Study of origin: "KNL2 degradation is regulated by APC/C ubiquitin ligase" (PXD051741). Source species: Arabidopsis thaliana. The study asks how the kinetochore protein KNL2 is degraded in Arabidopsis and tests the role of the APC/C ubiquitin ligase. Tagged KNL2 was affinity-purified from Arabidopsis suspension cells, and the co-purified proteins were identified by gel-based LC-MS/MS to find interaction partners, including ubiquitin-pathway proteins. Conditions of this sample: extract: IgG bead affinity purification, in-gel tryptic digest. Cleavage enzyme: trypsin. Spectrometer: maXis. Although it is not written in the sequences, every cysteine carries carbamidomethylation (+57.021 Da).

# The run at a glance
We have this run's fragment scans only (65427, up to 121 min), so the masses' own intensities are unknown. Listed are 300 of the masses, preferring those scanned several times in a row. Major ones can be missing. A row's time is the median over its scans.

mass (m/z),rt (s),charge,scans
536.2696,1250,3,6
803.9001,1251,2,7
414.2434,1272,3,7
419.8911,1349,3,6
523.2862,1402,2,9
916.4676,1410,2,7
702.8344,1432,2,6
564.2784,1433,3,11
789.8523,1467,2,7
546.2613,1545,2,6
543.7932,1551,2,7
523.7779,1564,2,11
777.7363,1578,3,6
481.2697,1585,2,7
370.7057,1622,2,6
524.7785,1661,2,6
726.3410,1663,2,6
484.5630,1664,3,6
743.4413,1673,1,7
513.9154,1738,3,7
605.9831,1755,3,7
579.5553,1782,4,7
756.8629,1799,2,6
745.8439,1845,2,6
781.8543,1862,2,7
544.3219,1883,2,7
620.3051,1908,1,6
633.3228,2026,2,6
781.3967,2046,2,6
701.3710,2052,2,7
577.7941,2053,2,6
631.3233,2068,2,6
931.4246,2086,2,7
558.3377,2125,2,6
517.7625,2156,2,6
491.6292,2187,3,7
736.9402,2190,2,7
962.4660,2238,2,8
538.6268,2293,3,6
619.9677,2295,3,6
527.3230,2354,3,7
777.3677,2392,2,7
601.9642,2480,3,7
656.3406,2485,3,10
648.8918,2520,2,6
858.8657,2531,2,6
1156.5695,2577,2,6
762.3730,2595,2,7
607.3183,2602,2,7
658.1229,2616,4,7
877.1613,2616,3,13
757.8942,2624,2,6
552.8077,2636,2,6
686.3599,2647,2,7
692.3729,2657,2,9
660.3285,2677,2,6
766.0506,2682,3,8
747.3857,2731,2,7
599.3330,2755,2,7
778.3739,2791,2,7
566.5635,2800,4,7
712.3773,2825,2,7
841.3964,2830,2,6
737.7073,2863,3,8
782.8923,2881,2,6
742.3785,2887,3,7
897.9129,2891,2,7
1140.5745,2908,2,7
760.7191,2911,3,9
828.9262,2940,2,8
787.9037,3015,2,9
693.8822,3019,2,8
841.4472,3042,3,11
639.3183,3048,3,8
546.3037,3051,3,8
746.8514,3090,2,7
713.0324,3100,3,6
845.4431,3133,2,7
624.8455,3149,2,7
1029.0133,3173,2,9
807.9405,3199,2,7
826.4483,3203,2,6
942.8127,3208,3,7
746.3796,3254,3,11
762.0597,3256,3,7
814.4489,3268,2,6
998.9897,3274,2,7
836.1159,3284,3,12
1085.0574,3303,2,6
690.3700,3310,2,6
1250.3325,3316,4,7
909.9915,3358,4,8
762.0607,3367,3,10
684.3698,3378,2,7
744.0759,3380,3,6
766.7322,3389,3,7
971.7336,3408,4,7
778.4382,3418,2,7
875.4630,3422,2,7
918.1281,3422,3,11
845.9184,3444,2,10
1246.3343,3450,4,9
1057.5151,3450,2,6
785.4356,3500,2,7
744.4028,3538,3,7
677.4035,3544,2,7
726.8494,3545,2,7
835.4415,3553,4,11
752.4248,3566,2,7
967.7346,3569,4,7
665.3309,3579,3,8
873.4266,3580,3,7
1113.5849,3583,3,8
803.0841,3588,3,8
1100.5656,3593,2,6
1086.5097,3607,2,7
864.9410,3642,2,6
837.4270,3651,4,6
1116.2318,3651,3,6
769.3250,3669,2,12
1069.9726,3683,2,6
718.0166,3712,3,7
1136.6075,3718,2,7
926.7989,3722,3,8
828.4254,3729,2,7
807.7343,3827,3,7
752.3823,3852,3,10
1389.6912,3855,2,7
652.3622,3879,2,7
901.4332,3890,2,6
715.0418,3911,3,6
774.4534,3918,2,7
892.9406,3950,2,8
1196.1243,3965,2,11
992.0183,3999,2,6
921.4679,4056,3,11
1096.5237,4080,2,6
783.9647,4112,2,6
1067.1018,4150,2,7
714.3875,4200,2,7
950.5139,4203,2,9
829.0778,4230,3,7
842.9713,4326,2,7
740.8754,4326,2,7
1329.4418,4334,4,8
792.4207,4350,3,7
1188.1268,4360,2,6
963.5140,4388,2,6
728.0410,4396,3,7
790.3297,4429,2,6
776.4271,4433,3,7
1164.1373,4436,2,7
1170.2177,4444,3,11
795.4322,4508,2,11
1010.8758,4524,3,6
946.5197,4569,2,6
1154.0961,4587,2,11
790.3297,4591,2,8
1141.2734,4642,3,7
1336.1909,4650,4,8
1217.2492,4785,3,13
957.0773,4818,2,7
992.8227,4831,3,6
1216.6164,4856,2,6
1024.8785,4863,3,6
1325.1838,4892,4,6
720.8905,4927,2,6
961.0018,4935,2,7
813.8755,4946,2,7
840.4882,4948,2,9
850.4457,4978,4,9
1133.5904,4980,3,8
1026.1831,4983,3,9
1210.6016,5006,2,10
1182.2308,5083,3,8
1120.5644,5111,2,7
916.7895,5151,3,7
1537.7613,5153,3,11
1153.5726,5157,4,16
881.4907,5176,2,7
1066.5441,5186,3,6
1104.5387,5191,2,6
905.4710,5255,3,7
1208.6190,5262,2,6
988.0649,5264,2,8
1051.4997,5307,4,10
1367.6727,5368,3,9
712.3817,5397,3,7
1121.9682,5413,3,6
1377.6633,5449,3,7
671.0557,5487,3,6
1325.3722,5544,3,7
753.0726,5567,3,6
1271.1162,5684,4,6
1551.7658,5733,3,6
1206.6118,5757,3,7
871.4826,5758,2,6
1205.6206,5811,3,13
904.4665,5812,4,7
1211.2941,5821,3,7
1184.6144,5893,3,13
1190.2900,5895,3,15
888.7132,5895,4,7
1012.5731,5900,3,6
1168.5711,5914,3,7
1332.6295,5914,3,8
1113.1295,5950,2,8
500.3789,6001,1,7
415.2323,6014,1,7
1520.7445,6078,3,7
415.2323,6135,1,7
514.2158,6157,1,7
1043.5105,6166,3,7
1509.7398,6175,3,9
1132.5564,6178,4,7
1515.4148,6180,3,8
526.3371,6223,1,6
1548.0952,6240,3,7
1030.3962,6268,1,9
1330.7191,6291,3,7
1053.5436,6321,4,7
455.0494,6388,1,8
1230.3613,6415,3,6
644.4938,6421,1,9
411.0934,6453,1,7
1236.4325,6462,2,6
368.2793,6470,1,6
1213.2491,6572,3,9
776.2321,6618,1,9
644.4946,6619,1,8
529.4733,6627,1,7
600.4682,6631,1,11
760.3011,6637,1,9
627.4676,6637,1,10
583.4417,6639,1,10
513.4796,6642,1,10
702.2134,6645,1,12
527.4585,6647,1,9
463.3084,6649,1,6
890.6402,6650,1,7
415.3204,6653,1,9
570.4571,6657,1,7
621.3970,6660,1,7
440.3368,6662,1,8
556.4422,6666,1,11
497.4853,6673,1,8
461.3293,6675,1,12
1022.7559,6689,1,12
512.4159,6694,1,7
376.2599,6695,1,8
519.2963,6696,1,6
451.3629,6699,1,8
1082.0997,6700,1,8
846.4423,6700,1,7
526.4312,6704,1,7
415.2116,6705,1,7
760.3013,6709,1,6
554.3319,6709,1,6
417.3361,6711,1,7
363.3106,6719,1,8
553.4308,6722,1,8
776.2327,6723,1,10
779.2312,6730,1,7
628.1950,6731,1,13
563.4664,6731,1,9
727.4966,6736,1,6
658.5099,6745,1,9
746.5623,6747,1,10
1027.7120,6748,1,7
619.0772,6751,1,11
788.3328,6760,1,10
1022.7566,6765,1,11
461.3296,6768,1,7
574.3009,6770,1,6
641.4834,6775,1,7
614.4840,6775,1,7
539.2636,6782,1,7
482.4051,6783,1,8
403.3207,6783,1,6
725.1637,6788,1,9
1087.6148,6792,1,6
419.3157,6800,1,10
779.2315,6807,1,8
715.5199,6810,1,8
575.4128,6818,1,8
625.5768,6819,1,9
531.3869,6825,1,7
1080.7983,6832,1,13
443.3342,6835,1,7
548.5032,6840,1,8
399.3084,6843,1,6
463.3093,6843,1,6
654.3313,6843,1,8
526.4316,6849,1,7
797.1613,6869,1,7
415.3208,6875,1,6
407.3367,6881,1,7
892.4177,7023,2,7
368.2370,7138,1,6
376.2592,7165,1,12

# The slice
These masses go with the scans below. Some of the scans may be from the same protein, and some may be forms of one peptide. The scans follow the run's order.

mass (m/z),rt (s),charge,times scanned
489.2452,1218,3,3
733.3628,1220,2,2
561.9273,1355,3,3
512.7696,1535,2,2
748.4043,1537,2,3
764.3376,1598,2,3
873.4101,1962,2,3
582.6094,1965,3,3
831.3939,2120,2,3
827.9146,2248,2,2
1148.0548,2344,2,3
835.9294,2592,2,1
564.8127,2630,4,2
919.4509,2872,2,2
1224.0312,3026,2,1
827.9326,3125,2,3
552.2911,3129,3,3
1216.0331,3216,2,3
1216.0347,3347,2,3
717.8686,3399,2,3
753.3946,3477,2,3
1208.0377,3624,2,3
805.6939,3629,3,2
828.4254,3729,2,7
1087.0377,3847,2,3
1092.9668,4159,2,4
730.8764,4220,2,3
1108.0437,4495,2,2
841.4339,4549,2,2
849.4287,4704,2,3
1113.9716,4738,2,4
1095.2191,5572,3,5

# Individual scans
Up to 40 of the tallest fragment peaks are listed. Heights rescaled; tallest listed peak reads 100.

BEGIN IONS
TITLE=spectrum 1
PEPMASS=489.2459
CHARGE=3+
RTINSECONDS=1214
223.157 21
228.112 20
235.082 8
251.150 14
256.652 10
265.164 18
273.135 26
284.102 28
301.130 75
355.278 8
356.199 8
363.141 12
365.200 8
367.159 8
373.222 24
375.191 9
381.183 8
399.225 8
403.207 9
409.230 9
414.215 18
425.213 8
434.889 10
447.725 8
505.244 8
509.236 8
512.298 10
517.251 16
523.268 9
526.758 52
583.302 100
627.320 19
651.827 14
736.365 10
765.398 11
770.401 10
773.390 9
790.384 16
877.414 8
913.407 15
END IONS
Shortlist:
#1 YHLGTSYDRPTR (99%)
From: 2-oxoglutarate dehydrogenase, mitochondrial (At3g55410, F4IWV2)
Peak identities: y(3) at 373.22, y(4) 2+ at 265.16, y(7) 2+ at 447.73, y(9) 2+ at 526.76, y(10) 2+ at 583.30, y(11) 2+ at 651.83, y(11) 3+ at 434.89, b(2) at 301.13, b(3) at 414.22, y(4)-NH3 at 512.30, y(4)-NH3 2+ at 256.65, y(5)-NH3 at 627.32, y(6)-NH3 at 790.38, y(7)-NH3 at 877.41, a(2) at 273.14, internal-HL-CO at 223.16, internal-HL at 251.15

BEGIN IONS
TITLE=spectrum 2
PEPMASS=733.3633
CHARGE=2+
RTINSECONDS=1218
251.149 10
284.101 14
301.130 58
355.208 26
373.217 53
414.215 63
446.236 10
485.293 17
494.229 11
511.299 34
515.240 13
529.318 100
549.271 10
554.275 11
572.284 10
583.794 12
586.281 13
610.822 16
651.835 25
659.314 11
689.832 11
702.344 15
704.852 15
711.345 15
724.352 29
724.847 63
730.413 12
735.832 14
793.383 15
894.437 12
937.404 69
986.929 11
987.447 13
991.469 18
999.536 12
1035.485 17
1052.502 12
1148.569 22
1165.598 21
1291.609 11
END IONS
The same neutral mass as scan 1, in a different charge state and at about the same time. Shared peaks include that scan's b(2), b(3), y(3) and y(11) 2+.
Shortlist:
#1 YHLGTSYDRPTR (99%)
From: 2-oxoglutarate dehydrogenase, mitochondrial (At3g55410, F4IWV2)
Peak identities: y(3) at 373.22, y(4) at 529.32, y(7) at 894.44, y(9) at 1052.50, y(10) at 1165.60, y(11) 2+ at 651.84, b(2) at 301.13, b(3) at 414.22, b(5) at 572.28, b(6) at 659.31, b(8) at 937.40, b(11) at 1291.61, y(3)-H2O at 355.21, y(9)-NH3 at 1035.49, y(10)-NH3 at 1148.57, b(5)-H2O at 554.28, prec-H2O 2+ at 724.35, prec-NH3 2+ at 724.85, internal-HL at 251.15

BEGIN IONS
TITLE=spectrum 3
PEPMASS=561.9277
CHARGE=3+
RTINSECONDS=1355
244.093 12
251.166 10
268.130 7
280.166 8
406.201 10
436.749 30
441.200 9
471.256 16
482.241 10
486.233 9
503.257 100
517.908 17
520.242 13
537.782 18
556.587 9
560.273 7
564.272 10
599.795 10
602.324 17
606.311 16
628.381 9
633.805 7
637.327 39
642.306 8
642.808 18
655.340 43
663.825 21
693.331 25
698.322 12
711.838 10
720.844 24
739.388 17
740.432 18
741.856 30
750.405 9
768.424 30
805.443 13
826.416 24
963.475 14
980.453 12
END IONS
Shortlist:
#1 DQNDHSDLEEGIRR (90%)
From: 2-oxoglutarate dehydrogenase, mitochondrial (At3g55410, F4IWV2)
Peak identities: y(4) 2+ at 251.17, y(7) 2+ at 436.75, y(9) 2+ at 537.78, y(10) 2+ at 606.31, y(11) 2+ at 663.83, y(12) 2+ at 720.84, b(2) at 244.09, y(12)-H2O 2+ at 711.84

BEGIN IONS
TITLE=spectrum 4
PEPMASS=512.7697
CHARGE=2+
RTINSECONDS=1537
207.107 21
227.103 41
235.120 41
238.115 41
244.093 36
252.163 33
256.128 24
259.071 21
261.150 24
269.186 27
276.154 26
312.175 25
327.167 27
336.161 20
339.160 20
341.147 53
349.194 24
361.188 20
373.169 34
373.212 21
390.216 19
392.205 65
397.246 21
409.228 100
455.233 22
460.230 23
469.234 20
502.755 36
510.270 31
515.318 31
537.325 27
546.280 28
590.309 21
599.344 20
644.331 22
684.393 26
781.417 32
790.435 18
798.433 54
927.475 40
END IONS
Shortlist:
#1 PENFKPHR (99%)
From: 2-oxoglutarate dehydrogenase, mitochondrial (At3g55410, F4IWV2)
Peak identities: y(2) at 312.18, y(3) at 409.23, y(4) at 537.33, y(5) at 684.39, y(6) at 798.43, y(7) at 927.48, b(2) at 227.10, b(3) at 341.15, y(3)-NH3 at 392.21, y(6)-NH3 at 781.42, y(7)-H2O 2+ at 455.23

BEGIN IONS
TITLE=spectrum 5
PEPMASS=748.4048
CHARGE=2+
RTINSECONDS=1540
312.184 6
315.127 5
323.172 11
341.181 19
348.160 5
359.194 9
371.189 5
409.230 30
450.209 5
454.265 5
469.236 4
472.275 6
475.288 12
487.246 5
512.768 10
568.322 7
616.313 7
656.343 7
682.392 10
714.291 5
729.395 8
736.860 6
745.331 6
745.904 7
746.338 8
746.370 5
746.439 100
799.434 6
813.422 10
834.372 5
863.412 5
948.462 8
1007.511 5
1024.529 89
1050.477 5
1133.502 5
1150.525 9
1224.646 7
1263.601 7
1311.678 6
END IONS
Shortlist:
#1 AISSLPENFKPHR (90%)
From: 2-oxoglutarate dehydrogenase, mitochondrial (At3g55410, F4IWV2)
Peak identities: y(3) at 409.23, y(8) at 1024.53, y(8) 2+ at 512.77, y(10) at 1224.65, y(11) at 1311.68, y(11) 2+ at 656.34, b(4) at 359.19, b(5) at 472.28, y(8)-NH3 at 1007.51, b(4)-H2O at 341.18, b(5)-H2O at 454.27

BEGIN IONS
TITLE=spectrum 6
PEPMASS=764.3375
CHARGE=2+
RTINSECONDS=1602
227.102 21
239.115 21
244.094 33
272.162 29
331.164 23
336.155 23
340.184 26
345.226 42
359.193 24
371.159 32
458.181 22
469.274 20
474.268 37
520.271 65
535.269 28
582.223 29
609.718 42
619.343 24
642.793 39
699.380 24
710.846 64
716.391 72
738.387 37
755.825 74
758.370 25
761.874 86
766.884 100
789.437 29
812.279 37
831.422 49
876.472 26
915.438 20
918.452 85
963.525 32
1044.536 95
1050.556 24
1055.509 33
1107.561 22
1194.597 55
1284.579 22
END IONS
Shortlist:
#1 DQNDHSDLEEGIR (99%)
From: 2-oxoglutarate dehydrogenase, mitochondrial (At3g55410, F4IWV2)
Peak identities: y(3) at 345.23, y(4) at 474.27, y(6) at 716.39, y(7) at 831.42, y(8) at 918.45, y(9) at 1055.51, y(11) at 1284.58, y(11) 2+ at 642.79, b(2) at 244.09, b(7) at 812.28, prec-NH3 2+ at 755.83

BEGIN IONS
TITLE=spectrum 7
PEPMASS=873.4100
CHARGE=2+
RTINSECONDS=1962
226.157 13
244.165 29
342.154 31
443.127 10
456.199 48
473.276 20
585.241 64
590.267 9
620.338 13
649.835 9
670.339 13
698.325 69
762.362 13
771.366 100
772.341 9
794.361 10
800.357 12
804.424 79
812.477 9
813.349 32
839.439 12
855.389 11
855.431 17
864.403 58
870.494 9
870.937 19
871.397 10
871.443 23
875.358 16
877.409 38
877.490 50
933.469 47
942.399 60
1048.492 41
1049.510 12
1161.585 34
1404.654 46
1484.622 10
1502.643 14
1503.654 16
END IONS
Shortlist:
#1 FGHNEIDEPSFTQPK (99%)
From: 2-oxoglutarate dehydrogenase, mitochondrial (At3g55410, F4IWV2)
Peak identities: y(2) at 244.17, y(4) at 473.28, y(5) at 620.34, y(7) at 804.42, y(8) at 933.47, y(9) at 1048.49, y(10) at 1161.59, y(12) at 1404.65, y(13) 2+ at 771.37, b(3) at 342.15, b(4) at 456.20, b(5) at 585.24, b(6) at 698.33, b(7) at 813.35, b(8) at 942.40, b(13) at 1502.64, b(14) 2+ at 800.36, y(2)-H2O at 226.16, y(13)-H2O 2+ at 762.36, b(13)-H2O at 1484.62, prec-H2O 2+ at 864.40, b(13) iso1 at 1503.65

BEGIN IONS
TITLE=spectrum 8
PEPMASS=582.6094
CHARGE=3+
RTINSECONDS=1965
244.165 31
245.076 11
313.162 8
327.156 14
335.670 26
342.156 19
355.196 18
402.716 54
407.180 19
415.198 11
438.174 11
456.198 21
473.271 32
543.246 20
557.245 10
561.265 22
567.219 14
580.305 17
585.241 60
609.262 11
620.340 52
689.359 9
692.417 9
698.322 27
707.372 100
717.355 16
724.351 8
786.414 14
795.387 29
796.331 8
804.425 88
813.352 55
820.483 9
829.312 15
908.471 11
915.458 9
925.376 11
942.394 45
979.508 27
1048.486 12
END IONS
The same neutral mass as scan 7, at another charge and at about the same time. Recurring here: scan 7's b(6), b(7), b(8), y(2), y(4), y(5), y(7) and y(9).
Shortlist:
#1 FGHNEIDEPSFTQPK (99%)
From: 2-oxoglutarate dehydrogenase, mitochondrial (At3g55410, F4IWV2)
Peak identities: y(2) at 244.17, y(4) at 473.27, y(5) at 620.34, y(6) at 707.37, y(7) at 804.43, y(7) 2+ at 402.72, y(9) at 1048.49, b(3) at 342.16, b(4) at 456.20, b(5) at 585.24, b(6) at 698.32, b(7) at 813.35, b(7) 2+ at 407.18, b(8) at 942.39, y(3)-NH3 at 355.20, y(6)-H2O at 689.36, y(7)-H2O at 786.41, y(8)-H2O at 915.46, b(7)-NH3 at 796.33, b(8)-NH3 at 925.38, a(5) at 557.25, internal-DE at 245.08, internal-GHNE at 438.17, internal-PSFTQ at 561.27

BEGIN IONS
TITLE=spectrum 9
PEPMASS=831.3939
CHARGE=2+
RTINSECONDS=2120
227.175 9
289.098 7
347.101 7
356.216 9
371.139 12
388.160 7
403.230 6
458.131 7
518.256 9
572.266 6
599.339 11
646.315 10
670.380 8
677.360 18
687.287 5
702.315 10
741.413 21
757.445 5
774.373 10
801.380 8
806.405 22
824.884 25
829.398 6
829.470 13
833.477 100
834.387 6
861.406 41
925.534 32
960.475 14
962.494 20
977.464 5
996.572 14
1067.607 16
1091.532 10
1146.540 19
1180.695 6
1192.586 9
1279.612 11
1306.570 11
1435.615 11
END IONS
Shortlist:
#1 LLECGEVSQQDIDR (99%)
From: 2-oxoglutarate dehydrogenase, mitochondrial (At3g55410, F4IWV2)
Peak identities: y(3) at 403.23, y(4) at 518.26, y(5) at 646.32, y(6) at 774.37, y(7) at 861.41, y(8) at 960.48, y(10) at 1146.54, y(11) at 1306.57, y(12) at 1435.62, b(2) at 227.18, b(3) at 356.22, b(6) at 702.32, b(7) at 801.38, internal-ECG at 347.10

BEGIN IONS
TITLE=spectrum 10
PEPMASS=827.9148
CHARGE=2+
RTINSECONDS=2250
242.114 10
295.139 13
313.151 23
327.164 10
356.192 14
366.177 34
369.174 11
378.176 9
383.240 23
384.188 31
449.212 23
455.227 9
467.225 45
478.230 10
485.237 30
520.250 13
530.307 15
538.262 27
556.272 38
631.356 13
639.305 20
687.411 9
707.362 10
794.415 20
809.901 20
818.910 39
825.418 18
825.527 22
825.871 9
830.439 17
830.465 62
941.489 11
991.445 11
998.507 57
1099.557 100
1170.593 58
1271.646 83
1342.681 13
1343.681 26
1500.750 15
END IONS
Shortlist:
#1 GPSAATATGFYTFHVK (99%)
From: 2-oxoglutarate dehydrogenase, mitochondrial (At3g55410, F4IWV2)
Peak identities: y(3) at 383.24, y(4) at 530.31, y(5) at 631.36, y(6) at 794.42, y(7) at 941.49, y(8) at 998.51, y(9) at 1099.56, y(10) at 1170.59, y(11) at 1271.65, y(12) at 1342.68, y(13) 2+ at 707.36, y(14) at 1500.75, b(3) at 242.11, b(4) at 313.15, b(5) at 384.19, b(6) at 485.24, b(7) at 556.27, b(4)-H2O at 295.14, b(5)-H2O at 366.18, b(6)-H2O at 467.23, b(7)-H2O at 538.26, b(8)-H2O at 639.31, a(5) at 356.19, prec-H2O 2+ at 818.91, internal-PSAA at 327.16

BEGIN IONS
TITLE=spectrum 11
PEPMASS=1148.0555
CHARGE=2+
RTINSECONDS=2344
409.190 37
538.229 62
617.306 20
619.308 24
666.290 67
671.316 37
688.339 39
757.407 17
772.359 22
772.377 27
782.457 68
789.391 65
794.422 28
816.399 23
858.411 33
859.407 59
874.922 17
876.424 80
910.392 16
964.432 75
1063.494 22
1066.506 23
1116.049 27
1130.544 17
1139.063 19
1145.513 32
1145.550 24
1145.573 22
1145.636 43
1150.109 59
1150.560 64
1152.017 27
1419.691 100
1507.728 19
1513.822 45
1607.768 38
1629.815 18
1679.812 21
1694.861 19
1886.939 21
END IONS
Shortlist:
#1 NFVGQAATSPGISGQTIQESM[+15.9949]R (90%)
From: 2-oxoglutarate dehydrogenase, mitochondrial (At3g55410, F4IWV2)
Peak identities: y(3) at 409.19, y(4) at 538.23, y(5) at 666.29, y(13) at 1419.69, y(15) at 1607.77, b(6) at 617.31, b(7) at 688.34, b(8) at 789.39, b(9) at 876.42, b(17) at 1629.82, b(19) at 1886.94, b(7)-NH3 at 671.32, b(8)-NH3 at 772.36, b(9)-H2O at 858.41, b(9)-NH3 at 859.41, prec-H2O 2+ at 1139.06

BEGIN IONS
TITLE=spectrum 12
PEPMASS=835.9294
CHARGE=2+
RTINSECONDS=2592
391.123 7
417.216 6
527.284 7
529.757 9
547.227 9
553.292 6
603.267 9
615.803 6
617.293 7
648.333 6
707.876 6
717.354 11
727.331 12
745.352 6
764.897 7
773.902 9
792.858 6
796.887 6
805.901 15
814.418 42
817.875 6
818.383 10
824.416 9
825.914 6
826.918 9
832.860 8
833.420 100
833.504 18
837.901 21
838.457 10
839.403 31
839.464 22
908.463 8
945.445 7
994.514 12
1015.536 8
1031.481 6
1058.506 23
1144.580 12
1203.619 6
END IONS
Shortlist:
#1 AADLGVESIVIGM[+15.9949]SHR (90%)
From: 2-oxoglutarate dehydrogenase, mitochondrial (At3g55410, F4IWV2)
Peak identities: y(5) at 603.27, y(9) at 1015.54, y(10) at 1144.58, y(14) 2+ at 764.90, b(6) at 527.28

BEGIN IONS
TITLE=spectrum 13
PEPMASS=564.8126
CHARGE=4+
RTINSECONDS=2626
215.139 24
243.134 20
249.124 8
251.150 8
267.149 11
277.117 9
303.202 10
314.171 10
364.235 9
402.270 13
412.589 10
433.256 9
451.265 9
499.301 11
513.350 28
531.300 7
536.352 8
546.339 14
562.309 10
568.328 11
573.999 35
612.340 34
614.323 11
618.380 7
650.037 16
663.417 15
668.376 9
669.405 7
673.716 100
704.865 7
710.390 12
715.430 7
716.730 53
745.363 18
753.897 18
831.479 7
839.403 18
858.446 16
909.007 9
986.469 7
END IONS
Shortlist:
#1 IHLSLVANPSHLEAADSVVVGK (90%)
From: 2-oxoglutarate dehydrogenase, mitochondrial (At3g55410, F4IWV2)
Peak identities: y(3) at 303.20, y(4) at 402.27, b(2) at 251.15, b(3) at 364.24, b(4) at 451.27, b(6) at 663.42, b(4)-H2O at 433.26, b(5)-H2O at 546.34

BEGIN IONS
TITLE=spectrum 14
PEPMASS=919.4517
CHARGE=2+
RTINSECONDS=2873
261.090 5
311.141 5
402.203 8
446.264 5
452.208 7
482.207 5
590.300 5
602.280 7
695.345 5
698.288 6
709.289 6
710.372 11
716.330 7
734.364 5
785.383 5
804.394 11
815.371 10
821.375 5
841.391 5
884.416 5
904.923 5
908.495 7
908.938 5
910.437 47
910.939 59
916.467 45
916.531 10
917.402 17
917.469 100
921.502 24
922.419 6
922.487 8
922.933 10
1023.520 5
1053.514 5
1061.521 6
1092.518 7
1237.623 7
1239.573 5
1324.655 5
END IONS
Shortlist:
#1 QTFHSDVVVDLVCYR (90%)
From: 2-oxoglutarate dehydrogenase, mitochondrial (At3g55410, F4IWV2)
Peak identities: y(5) at 710.37, y(8) at 1023.52, y(10) at 1237.62, y(11) at 1324.66, b(7) at 815.37, b(6)-H2O at 698.29, prec-H2O 2+ at 910.44, prec-NH3 2+ at 910.94

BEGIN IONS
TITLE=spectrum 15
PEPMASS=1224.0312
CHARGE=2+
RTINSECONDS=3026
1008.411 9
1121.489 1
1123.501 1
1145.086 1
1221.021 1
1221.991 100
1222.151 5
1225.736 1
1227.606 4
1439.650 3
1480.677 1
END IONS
Shortlist:
#1 YLQMSDDNPYVIPDM[+15.9949]EPTM[+15.9949]R (60%)
From: 2-oxoglutarate dehydrogenase, mitochondrial (At3g55410, F4IWV2), if the peptide is right
Peak identities: y(8) at 1008.41, y(9) at 1121.49, y(12) at 1480.68, b(12) at 1439.65

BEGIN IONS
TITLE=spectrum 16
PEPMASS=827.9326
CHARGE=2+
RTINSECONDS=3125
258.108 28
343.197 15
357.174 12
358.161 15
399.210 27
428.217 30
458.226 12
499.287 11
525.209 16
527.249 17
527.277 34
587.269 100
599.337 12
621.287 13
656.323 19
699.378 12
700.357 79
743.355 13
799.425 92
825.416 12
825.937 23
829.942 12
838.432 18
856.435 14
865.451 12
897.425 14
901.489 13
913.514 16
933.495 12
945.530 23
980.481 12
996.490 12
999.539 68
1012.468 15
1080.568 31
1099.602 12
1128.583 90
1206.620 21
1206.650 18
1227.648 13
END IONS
Compared with scan 12, this peptide measures about 15.99 Da lighter. Shared peaks include scan 12's b(6). Moved by the same mass: scan 12's y(5) to 587.27, y(9) to 999.54, y(10) to 1128.58.
Shortlist:
#1 AADLGVESIVIGMSHR (99%)
From: 2-oxoglutarate dehydrogenase, mitochondrial (At3g55410, F4IWV2)
Peak identities: y(3) at 399.21, y(5) at 587.27, y(6) at 700.36, y(7) at 799.43, y(9) at 999.54, y(10) at 1128.58, y(11) at 1227.65, y(13) 2+ at 699.38, b(3) at 258.11, b(5) at 428.22, b(6) at 527.28, b(7) at 656.32, b(8) at 743.36, b(9) at 856.44, b(9)-H2O at 838.43, a(6) at 499.29, internal-ADLG at 357.17

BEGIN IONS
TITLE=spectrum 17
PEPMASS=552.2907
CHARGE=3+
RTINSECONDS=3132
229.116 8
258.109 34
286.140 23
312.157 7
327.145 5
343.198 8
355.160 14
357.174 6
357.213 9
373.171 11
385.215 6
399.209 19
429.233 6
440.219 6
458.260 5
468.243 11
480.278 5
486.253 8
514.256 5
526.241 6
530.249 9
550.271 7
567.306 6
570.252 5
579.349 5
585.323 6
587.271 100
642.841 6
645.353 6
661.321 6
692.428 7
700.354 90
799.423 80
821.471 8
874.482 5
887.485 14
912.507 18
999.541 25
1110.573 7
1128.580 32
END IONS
Same neutral mass as scan 16, in a different charge state and at about the same time. The peaks in common include that scan's b(3), y(3), y(5), y(6), y(7), y(9) and y(10).
Shortlist:
#1 AADLGVESIVIGMSHR (99%)
From: 2-oxoglutarate dehydrogenase, mitochondrial (At3g55410, F4IWV2)
Peak identities: y(3) at 399.21, y(4) at 530.25, y(5) at 587.27, y(6) at 700.35, y(7) at 799.42, y(8) at 912.51, y(9) at 999.54, y(10) at 1128.58, y(12) 2+ at 642.84, b(3) at 258.11, y(10)-H2O at 1110.57, internal-DL at 229.12, internal-DLG at 286.14, internal-ADLG at 357.17, internal-GVES at 373.17, internal-VESI at 429.23

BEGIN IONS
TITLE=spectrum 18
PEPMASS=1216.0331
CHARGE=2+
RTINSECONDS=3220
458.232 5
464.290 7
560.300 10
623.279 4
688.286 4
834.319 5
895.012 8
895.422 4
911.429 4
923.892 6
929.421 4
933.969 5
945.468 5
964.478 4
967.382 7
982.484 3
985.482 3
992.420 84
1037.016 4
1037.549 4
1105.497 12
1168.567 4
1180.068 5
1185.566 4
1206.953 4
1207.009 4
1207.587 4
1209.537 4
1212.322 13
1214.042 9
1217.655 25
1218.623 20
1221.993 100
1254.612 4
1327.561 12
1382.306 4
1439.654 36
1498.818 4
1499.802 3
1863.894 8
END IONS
Shortlist:
#1 YLQMSDDNPYVIPDM[+15.9949]EPTMR (45%)
#2 YLQMSDDNPYVIPDMEPTM[+15.9949]R (10%)
The fragments leave the site open.
From: 2-oxoglutarate dehydrogenase, mitochondrial (At3g55410, F4IWV2), if the peptide is right
Peak identities (first sequence): y(8) at 992.42, y(9) at 1105.50, b(5) at 623.28, b(8) at 967.38, b(12) at 1439.65, prec-H2O 2+ at 1207.01

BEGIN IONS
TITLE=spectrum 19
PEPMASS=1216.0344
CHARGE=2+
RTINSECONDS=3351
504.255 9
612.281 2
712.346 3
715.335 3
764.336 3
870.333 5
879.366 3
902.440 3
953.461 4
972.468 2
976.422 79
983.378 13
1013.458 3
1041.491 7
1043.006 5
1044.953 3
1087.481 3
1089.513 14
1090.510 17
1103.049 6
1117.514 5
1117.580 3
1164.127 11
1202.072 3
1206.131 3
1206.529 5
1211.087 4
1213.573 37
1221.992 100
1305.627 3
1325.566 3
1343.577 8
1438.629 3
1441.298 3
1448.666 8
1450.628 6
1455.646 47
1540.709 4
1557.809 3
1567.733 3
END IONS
Shortlist:
#1 YLQM[+15.9949]SDDNPYVIPDMEPTMR (90%)
From: 2-oxoglutarate dehydrogenase, mitochondrial (At3g55410, F4IWV2)
Peak identities: y(4) at 504.26, y(6) at 764.34, y(7) at 879.37, y(8) at 976.42, y(9) at 1089.51, y(12) at 1448.67, b(8) at 983.38, b(12) at 1455.65, b(12)-NH3 at 1438.63, y(9) iso1 at 1090.51

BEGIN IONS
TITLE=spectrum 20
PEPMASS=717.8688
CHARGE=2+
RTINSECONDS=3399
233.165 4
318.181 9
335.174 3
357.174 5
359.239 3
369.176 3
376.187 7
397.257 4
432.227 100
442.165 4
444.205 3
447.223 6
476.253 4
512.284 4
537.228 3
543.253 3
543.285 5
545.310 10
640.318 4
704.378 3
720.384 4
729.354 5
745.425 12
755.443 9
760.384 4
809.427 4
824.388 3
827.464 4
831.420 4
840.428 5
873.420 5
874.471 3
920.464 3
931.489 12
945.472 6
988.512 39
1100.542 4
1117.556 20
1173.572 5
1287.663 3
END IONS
Shortlist:
#1 FGLEGGESLIPGMK (99%)
From: 2-oxoglutarate dehydrogenase, mitochondrial (At3g55410, F4IWV2)
Peak identities: y(3) at 335.17, y(4) at 432.23, y(5) at 545.31, y(7) at 745.43, y(8) at 874.47, y(9) at 931.49, y(10) at 988.51, y(11) at 1117.56, y(13) at 1287.66, b(3) at 318.18, b(4) at 447.22, b(6)-H2O at 543.25, internal-GLEG at 357.17
Likely co-fragmented peptide: LFDINAELVEDR, charge 2, m/z 717.37; its peaks: b(3) at 376.19, y(6) at 760.38, y(7) at 831.42, y(10) at 1173.57

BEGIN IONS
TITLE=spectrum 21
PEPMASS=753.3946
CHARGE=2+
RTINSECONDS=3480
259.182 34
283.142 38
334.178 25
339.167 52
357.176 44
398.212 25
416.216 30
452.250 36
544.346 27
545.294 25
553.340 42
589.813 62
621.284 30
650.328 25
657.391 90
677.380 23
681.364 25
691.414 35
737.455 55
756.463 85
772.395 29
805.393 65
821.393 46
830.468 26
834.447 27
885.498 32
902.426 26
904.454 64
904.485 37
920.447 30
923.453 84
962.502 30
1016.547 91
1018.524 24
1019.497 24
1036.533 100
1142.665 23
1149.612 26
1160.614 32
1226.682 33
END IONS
Shortlist:
#1 [+42.0106]-VNTILNEEFVASK (40%)
From: 2-oxoglutarate dehydrogenase, mitochondrial (At3g55410, F4IWV2), if the peptide is right
Peak identities: y(8) at 923.45, y(9) at 1036.53, y(10) at 1149.61, b(3) at 357.18, y(9)-H2O at 1018.52, y(9)-NH3 at 1019.50, b(3)-H2O at 339.17, b(4)-H2O at 452.25

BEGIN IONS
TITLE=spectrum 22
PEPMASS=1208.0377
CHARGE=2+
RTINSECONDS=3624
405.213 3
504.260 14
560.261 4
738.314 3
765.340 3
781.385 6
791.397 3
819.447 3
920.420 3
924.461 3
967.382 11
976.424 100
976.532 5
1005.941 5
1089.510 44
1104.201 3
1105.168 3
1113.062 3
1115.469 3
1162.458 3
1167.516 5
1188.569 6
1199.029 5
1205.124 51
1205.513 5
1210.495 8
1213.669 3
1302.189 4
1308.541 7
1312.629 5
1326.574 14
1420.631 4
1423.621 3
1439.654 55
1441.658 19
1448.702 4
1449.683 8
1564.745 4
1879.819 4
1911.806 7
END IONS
Against scan 19, the neutral mass is about 15.99 Da lighter. Shared peaks include that scan's y(4), y(8) and y(9). Moved by the same mass: scan 19's b(8) to 967.38, b(12) to 1439.65.
Shortlist:
#1 YLQMSDDNPYVIPDMEPTMR (90%)
From: 2-oxoglutarate dehydrogenase, mitochondrial (At3g55410, F4IWV2)
Peak identities: y(4) at 504.26, y(8) at 976.42, y(9) at 1089.51, y(10) at 1188.57, y(12) at 1448.70, y(16) at 1879.82, y(17) 2+ at 1005.94, b(3) at 405.21, b(6) at 738.31, b(8) at 967.38, b(11) at 1326.57, b(12) at 1439.65, b(16) at 1911.81, prec-H2O 2+ at 1199.03

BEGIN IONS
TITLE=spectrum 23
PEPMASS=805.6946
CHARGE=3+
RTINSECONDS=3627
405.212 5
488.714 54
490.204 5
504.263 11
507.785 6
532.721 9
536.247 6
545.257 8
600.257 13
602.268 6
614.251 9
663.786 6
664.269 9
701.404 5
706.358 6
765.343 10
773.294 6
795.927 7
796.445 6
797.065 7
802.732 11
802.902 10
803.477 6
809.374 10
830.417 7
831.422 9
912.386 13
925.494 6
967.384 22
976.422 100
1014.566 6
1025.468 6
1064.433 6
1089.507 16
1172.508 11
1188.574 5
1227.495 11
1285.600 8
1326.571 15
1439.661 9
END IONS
The same neutral mass as scan 22, at another charge and at about the same time. Shared peaks include that scan's b(3), b(8), b(11), b(12), y(4), y(8), y(9) and y(10).
Shortlist:
#1 YLQMSDDNPYVIPDMEPTMR (90%)
From: 2-oxoglutarate dehydrogenase, mitochondrial (At3g55410, F4IWV2)
Peak identities: y(4) at 504.26, y(8) at 976.42, y(8) 2+ at 488.71, y(9) at 1089.51, y(9) 2+ at 545.26, y(10) at 1188.57, b(3) at 405.21, b(4) at 536.25, b(8) at 967.38, b(9) at 1064.43, b(10) at 1227.50, b(11) at 1326.57, b(12) at 1439.66

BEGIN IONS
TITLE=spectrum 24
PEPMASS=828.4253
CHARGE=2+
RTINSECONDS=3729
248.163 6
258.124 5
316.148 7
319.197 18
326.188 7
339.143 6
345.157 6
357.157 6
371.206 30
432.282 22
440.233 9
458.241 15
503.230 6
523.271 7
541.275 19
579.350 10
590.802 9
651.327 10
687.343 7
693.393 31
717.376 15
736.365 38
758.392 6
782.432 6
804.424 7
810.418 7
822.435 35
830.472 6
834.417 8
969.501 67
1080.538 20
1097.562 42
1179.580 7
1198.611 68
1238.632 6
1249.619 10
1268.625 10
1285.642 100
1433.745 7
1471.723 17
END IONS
Shortlist:
#1 LAWSTQFENFLATK (99%)
From: 2-oxoglutarate dehydrogenase, mitochondrial (At3g55410, F4IWV2)
Peak identities: y(2) at 248.16, y(3) at 319.20, y(4) at 432.28, y(5) at 579.35, y(6) at 693.39, y(7) at 822.44, y(8) at 969.50, y(9) at 1097.56, y(10) at 1198.61, y(11) at 1285.64, y(12) at 1471.72, y(12) 2+ at 736.37, b(3) at 371.21, b(4) at 458.24, b(6) at 687.34, b(7) at 834.42, y(7)-H2O at 804.42, y(9)-NH3 at 1080.54, y(10)-H2O 2+ at 590.80, y(11)-NH3 at 1268.63, b(4)-H2O at 440.23, b(5)-H2O at 541.28, internal-AW at 258.12, internal-AWS at 345.16

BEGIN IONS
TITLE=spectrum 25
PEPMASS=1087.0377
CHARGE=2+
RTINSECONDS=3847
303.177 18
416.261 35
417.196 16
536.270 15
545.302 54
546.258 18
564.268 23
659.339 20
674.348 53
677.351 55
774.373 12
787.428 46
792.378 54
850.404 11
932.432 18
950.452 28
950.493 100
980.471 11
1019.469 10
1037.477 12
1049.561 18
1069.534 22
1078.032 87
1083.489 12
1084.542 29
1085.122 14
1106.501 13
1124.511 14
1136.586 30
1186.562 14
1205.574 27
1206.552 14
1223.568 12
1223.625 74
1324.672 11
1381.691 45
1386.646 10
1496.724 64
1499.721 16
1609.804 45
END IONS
Shortlist:
#1 LTDSFLDGTSSVYLEELQR (99%)
From: 2-oxoglutarate dehydrogenase, mitochondrial (At3g55410, F4IWV2)
Peak identities: y(2) at 303.18, y(3) at 416.26, y(4) at 545.30, y(5) at 674.35, y(6) at 787.43, y(7) at 950.49, y(8) at 1049.56, y(9) at 1136.59, y(10) at 1223.63, y(11) at 1324.67, y(12) at 1381.69, y(13) at 1496.72, y(14) at 1609.80, b(4) at 417.20, b(5) at 564.27, b(6) at 677.35, b(7) at 792.38, b(9) at 950.45, b(10) at 1037.48, b(11) at 1124.51, b(12) at 1223.57, b(13) at 1386.65, b(14) at 1499.72, b(5)-H2O at 546.26, b(6)-H2O at 659.34, b(7)-H2O at 774.37, b(9)-H2O at 932.43, b(10)-H2O at 1019.47, b(11)-H2O at 1106.50, b(12)-H2O at 1205.57, a(5) at 536.27, prec-H2O 2+ at 1078.03

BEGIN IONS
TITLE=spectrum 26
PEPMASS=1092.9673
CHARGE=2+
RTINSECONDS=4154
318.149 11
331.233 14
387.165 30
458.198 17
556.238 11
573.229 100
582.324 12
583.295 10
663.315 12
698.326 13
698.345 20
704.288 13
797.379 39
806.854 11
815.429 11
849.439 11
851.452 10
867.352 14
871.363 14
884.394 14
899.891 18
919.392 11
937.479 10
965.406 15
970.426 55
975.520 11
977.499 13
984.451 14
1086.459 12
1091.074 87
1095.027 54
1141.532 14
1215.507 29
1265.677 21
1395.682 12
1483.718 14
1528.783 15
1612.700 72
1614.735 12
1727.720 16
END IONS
Shortlist:
#1 AWEADPNSVDESWDNFFR (90%)
From: 2-oxoglutarate dehydrogenase, mitochondrial (At3g55410, F4IWV2)
Peak identities: y(4) at 583.30, y(5) at 698.33, y(6) at 884.39, y(9) at 1215.51, y(13) at 1612.70, y(13) 2+ at 806.85, y(14) at 1727.72, y(15) 2+ at 899.89, b(3) at 387.17, b(4) at 458.20, b(5) at 573.23, b(8) at 871.36, b(9) at 970.43

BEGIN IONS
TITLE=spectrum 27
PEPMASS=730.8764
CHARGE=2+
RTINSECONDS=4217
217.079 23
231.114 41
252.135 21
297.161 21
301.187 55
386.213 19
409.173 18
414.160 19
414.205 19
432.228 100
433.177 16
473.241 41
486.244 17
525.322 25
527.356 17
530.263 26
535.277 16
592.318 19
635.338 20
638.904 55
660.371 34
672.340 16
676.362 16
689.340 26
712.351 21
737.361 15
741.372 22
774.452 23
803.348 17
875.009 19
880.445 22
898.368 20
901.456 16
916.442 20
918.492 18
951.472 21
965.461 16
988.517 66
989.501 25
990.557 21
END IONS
Shortlist:
#1 [+26.0157]-FGLEGGESLIPGMK (40%)
From: 2-oxoglutarate dehydrogenase, mitochondrial (At3g55410, F4IWV2), if the peptide is right
Peak identities: y(4) at 432.23, y(10) at 988.52, b(2) at 231.11, b(4) at 473.24, b(5) at 530.26, b(8) at 803.35, b(9) at 916.44, y(10)-NH3 2+ at 486.24, y(13)-H2O 2+ at 635.34

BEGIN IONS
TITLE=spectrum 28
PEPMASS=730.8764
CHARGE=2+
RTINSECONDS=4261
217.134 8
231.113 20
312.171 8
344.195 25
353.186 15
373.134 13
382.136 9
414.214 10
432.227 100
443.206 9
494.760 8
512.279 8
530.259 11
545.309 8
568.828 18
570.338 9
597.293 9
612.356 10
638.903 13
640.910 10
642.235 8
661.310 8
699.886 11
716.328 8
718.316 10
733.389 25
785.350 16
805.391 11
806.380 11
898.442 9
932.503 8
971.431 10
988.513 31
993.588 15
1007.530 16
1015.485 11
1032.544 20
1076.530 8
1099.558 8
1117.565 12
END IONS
Compared with scan 20, this peptide measures about 26.02 Da heavier. The peaks in common include scan 20's y(4), y(5), y(10) and y(11). Shifted by that mass: scan 20's b(3) to 344.20.
Shortlist:
#1 [+26.0157]-FGLEGGESLIPGMK (85%)
From: 2-oxoglutarate dehydrogenase, mitochondrial (At3g55410, F4IWV2)
Peak identities: y(4) at 432.23, y(5) at 545.31, y(10) at 988.51, y(10) 2+ at 494.76, y(11) at 1117.57, b(2) at 231.11, b(3) at 344.20, b(5) at 530.26, b(7) at 716.33, y(4)-H2O at 414.21, y(11)-H2O at 1099.56, b(8)-H2O at 785.35, b(9)-H2O at 898.44, internal-EGGE at 373.13

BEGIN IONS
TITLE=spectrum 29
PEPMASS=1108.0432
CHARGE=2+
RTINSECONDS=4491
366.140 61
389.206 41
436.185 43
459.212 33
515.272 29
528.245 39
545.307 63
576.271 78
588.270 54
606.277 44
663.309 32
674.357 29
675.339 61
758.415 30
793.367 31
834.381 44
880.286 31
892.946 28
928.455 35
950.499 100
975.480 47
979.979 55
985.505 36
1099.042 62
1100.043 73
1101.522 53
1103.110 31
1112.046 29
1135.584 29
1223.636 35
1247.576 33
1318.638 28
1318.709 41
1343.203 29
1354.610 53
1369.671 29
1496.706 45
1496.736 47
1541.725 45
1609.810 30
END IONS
Compared with scan 25, the neutral mass is about 42.01 Da heavier. The peaks in common include scan 25's y(4), y(5), y(7), y(10), y(13) and y(14). Moved by the same mass: that scan's b(4) to 459.21, b(5) to 606.28, b(7) to 834.38, b(14) to 1541.73.
Shortlist:
#1 [+42.0106]-LTDSFLDGTSSVYLEELQR (90%)
From: 2-oxoglutarate dehydrogenase, mitochondrial (At3g55410, F4IWV2)
Peak identities: y(4) at 545.31, y(5) at 674.36, y(7) at 950.50, y(10) at 1223.64, y(13) at 1496.74, y(14) at 1609.81, y(17) 2+ at 979.98, b(4) at 459.21, b(5) at 606.28, b(7) at 834.38, b(14) at 1541.73, b(5)-H2O at 588.27, b(12)-H2O at 1247.58, prec-H2O 2+ at 1099.04

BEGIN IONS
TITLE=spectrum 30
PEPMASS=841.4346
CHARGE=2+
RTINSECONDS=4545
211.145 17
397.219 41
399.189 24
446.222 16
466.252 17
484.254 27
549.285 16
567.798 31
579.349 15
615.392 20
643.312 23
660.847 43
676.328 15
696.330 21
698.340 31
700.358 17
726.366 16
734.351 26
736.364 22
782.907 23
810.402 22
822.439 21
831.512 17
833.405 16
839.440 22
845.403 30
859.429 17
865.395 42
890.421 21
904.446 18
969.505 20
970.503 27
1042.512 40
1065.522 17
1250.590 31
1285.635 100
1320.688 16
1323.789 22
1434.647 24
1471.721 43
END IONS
Relative to scan 24, this peptide measures about 26.02 Da heavier. The peaks in common include scan 24's y(5), y(7), y(8), y(11), y(12) and y(12) 2+. Moved by the same mass: scan 24's b(3) to 397.22, b(4) to 484.25.
Shortlist:
#1 [+26.0157]-LAWSTQFENFLATK (85%)
From: 2-oxoglutarate dehydrogenase, mitochondrial (At3g55410, F4IWV2)
Peak identities: y(5) at 579.35, y(7) at 822.44, y(8) at 969.51, y(9) 2+ at 549.29, y(11) at 1285.64, y(12) at 1471.72, y(12) 2+ at 736.36, b(2) at 211.15, b(3) at 397.22, b(4) at 484.25, b(10) at 1250.59, b(4)-H2O at 466.25, b(6)-NH3 at 696.33

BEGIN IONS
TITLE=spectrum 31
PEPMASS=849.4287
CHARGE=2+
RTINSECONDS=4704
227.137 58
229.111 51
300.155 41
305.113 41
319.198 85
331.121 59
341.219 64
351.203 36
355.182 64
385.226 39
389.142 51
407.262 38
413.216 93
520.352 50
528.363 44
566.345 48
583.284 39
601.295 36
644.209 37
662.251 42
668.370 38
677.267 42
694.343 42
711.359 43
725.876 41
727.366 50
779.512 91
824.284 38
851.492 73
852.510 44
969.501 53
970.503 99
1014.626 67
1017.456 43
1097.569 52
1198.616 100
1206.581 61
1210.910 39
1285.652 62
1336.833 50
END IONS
Shortlist:
#1 [+42.0106]-LAWSTQFENFLATK (40%)
From: 2-oxoglutarate dehydrogenase, mitochondrial (At3g55410, F4IWV2), if the peptide is right
Peak identities: y(3) at 319.20, y(8) at 969.50, y(9) at 1097.57, y(10) at 1198.62, y(11) at 1285.65, b(2) at 227.14, b(3) at 413.22, b(5) at 601.30, y(12)-H2O 2+ at 727.37, b(5)-H2O at 583.28, b(6)-H2O at 711.36, a(3) at 385.23

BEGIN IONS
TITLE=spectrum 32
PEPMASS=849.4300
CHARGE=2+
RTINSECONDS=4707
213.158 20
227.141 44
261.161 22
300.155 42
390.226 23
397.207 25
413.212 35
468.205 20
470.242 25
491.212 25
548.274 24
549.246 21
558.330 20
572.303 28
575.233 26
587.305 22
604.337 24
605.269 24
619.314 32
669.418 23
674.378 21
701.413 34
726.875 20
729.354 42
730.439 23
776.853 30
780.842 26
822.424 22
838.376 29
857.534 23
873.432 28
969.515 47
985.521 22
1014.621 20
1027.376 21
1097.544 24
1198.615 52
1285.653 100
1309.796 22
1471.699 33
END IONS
Shortlist:
#1 [+42.0106]-LAWSTQFENFLATK (40%)
From: 2-oxoglutarate dehydrogenase, mitochondrial (At3g55410, F4IWV2), if the peptide is right
Peak identities: y(7) at 822.42, y(8) at 969.52, y(9) at 1097.54, y(10) at 1198.62, y(11) at 1285.65, y(12) at 1471.70, b(2) at 227.14, b(3) at 413.21, b(6) at 729.35

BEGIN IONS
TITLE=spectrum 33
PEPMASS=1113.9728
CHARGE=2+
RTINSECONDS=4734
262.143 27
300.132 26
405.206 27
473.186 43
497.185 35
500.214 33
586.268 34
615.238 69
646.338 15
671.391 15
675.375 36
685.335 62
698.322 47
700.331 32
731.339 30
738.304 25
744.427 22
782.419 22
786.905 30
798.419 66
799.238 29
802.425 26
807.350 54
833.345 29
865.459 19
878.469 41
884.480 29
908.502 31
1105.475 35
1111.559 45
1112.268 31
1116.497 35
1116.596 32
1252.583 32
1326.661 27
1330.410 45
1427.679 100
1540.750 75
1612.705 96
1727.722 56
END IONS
Shortlist:
#1 [+42.0106]-AWEADPNSVDESWDNFFR (40%)
From: 2-oxoglutarate dehydrogenase, mitochondrial (At3g55410, F4IWV2), if the peptide is right
Peak identities: y(5) at 698.32, y(13) at 1612.71, y(14) at 1727.72, b(2) at 300.13, b(4) at 500.21, b(5) at 615.24

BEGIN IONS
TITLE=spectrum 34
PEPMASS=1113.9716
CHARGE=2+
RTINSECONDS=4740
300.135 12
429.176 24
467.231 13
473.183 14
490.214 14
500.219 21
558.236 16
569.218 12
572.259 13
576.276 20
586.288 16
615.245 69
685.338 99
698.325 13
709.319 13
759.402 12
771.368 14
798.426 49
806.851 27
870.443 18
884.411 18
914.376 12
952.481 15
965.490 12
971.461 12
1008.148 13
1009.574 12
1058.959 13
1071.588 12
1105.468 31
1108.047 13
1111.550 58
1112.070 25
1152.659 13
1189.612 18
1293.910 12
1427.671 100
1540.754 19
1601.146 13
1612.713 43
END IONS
Shortlist:
#1 [+42.0106]-AWEADPNSVDESWDNFFR (40%)
From: 2-oxoglutarate dehydrogenase, mitochondrial (At3g55410, F4IWV2), if the peptide is right
Peak identities: y(5) at 698.33, y(6) at 884.41, y(13) at 1612.71, y(13) 2+ at 806.85, b(2) at 300.14, b(3) at 429.18, b(4) at 500.22, b(5) at 615.25, prec-NH3 2+ at 1105.47

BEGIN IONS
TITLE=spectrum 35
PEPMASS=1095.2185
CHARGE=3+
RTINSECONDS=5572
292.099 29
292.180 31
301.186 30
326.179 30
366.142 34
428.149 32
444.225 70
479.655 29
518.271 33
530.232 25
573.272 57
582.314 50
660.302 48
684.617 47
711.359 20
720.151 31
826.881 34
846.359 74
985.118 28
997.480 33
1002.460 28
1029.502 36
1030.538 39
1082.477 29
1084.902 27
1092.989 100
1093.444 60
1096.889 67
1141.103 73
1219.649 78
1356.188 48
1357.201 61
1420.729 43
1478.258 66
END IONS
Shortlist:
#1 AQMIESGEGVDWALAEALAFATLVVEGNHVR (60%)
From: 2-oxoglutarate dehydrogenase, mitochondrial (At3g55410, F4IWV2), if the peptide is right
Peak identities: y(5) at 582.31, y(6) at 711.36, y(23) 2+ at 1219.65, y(26) 2+ at 1356.19, y(27) 2+ at 1420.73, b(4) at 444.23, b(5) at 573.27, b(6) at 660.30, b(8) at 846.36, b(10) at 1002.46

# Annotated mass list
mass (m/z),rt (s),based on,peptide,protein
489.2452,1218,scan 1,YHLGTSYDRPTR,"2-oxoglutarate dehydrogenase, mitochondrial (F4IWV2)"
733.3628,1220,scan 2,YHLGTSYDRPTR,"2-oxoglutarate dehydrogenase, mitochondrial (F4IWV2)"
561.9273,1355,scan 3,DQNDHSDLEEGIRR,"2-oxoglutarate dehydrogenase, mitochondrial (F4IWV2)"
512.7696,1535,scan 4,PENFKPHR,"2-oxoglutarate dehydrogenase, mitochondrial (F4IWV2)"
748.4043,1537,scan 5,AISSLPENFKPHR,"2-oxoglutarate dehydrogenase, mitochondrial (F4IWV2)"
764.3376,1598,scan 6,DQNDHSDLEEGIR,"2-oxoglutarate dehydrogenase, mitochondrial (F4IWV2)"
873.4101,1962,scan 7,FGHNEIDEPSFTQPK,"2-oxoglutarate dehydrogenase, mitochondrial (F4IWV2)"
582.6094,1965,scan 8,FGHNEIDEPSFTQPK,"2-oxoglutarate dehydrogenase, mitochondrial (F4IWV2)"
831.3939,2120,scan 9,LLECGEVSQQDIDR,"2-oxoglutarate dehydrogenase, mitochondrial (F4IWV2)"
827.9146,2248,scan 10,GPSAATATGFYTFHVK,"2-oxoglutarate dehydrogenase, mitochondrial (F4IWV2)"
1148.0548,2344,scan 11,NFVGQAATSPGISGQTIQESM[+15.9949]R,"2-oxoglutarate dehydrogenase, mitochondrial (F4IWV2)"
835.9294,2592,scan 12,AADLGVESIVIGM[+15.9949]SHR,"2-oxoglutarate dehydrogenase, mitochondrial (F4IWV2)"
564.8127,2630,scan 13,IHLSLVANPSHLEAADSVVVGK,"2-oxoglutarate dehydrogenase, mitochondrial (F4IWV2)"
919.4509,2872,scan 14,QTFHSDVVVDLVCYR,"2-oxoglutarate dehydrogenase, mitochondrial (F4IWV2)"
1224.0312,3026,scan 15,YLQMSDDNPYVIPDM[+15.9949]EPTM[+15.9949]R (uncertain),"2-oxoglutarate dehydrogenase, mitochondrial (F4IWV2), if the peptide is right"
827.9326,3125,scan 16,AADLGVESIVIGMSHR,"2-oxoglutarate dehydrogenase, mitochondrial (F4IWV2)"
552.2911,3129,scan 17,AADLGVESIVIGMSHR,"2-oxoglutarate dehydrogenase, mitochondrial (F4IWV2)"
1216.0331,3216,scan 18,YLQMSDDNPYVIPDM[+15.9949]EPTMR (only a guess),"2-oxoglutarate dehydrogenase, mitochondrial (F4IWV2), if the peptide is right"
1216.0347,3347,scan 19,YLQM[+15.9949]SDDNPYVIPDMEPTMR,"2-oxoglutarate dehydrogenase, mitochondrial (F4IWV2)"
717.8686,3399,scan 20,FGLEGGESLIPGMK,"2-oxoglutarate dehydrogenase, mitochondrial (F4IWV2)"
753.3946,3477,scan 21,[+42.0106]-VNTILNEEFVASK (only a guess),"2-oxoglutarate dehydrogenase, mitochondrial (F4IWV2), if the peptide is right"
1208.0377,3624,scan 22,YLQMSDDNPYVIPDMEPTMR,"2-oxoglutarate dehydrogenase, mitochondrial (F4IWV2)"
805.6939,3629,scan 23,YLQMSDDNPYVIPDMEPTMR,"2-oxoglutarate dehydrogenase, mitochondrial (F4IWV2)"
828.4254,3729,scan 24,LAWSTQFENFLATK,"2-oxoglutarate dehydrogenase, mitochondrial (F4IWV2)"
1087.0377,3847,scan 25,LTDSFLDGTSSVYLEELQR,"2-oxoglutarate dehydrogenase, mitochondrial (F4IWV2)"
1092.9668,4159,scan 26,AWEADPNSVDESWDNFFR,"2-oxoglutarate dehydrogenase, mitochondrial (F4IWV2)"
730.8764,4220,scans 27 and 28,[+26.0157]-FGLEGGESLIPGMK,"2-oxoglutarate dehydrogenase, mitochondrial (F4IWV2)"
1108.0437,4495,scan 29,[+42.0106]-LTDSFLDGTSSVYLEELQR,"2-oxoglutarate dehydrogenase, mitochondrial (F4IWV2)"
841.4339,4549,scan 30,[+26.0157]-LAWSTQFENFLATK,"2-oxoglutarate dehydrogenase, mitochondrial (F4IWV2)"
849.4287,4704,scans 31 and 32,[+42.0106]-LAWSTQFENFLATK (only a guess),"2-oxoglutarate dehydrogenase, mitochondrial (F4IWV2), if the peptide is right"
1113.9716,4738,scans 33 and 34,[+42.0106]-AWEADPNSVDESWDNFFR (only a guess),"2-oxoglutarate dehydrogenase, mitochondrial (F4IWV2), if the peptide is right"
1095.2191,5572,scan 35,AQMIESGEGVDWALAEALAFATLVVEGNHVR (uncertain),"2-oxoglutarate dehydrogenase, mitochondrial (F4IWV2), if the peptide is right"

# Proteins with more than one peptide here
- Scans 1, 2, 3, 4, 5, 6, 7, 8, 9, 10, 11, 12, 13, 14, 16, 17, 19, 20, 22, 23, 24, 25, 26, 28, 29 and 30: 17 peptides of 2-oxoglutarate dehydrogenase, mitochondrial (At3g55410, F4IWV2). These scans cover residues 62-120, 243-256, 263-276, 282-297, 338-349, 354-375, 483-497, 499-513, 532-545, 604-616, 783-802, 880-893 and 986-1001 of its 1017 residues. Scans 15, 18, 21, 27, 31, 32, 33, 34 and 35 may belong here too.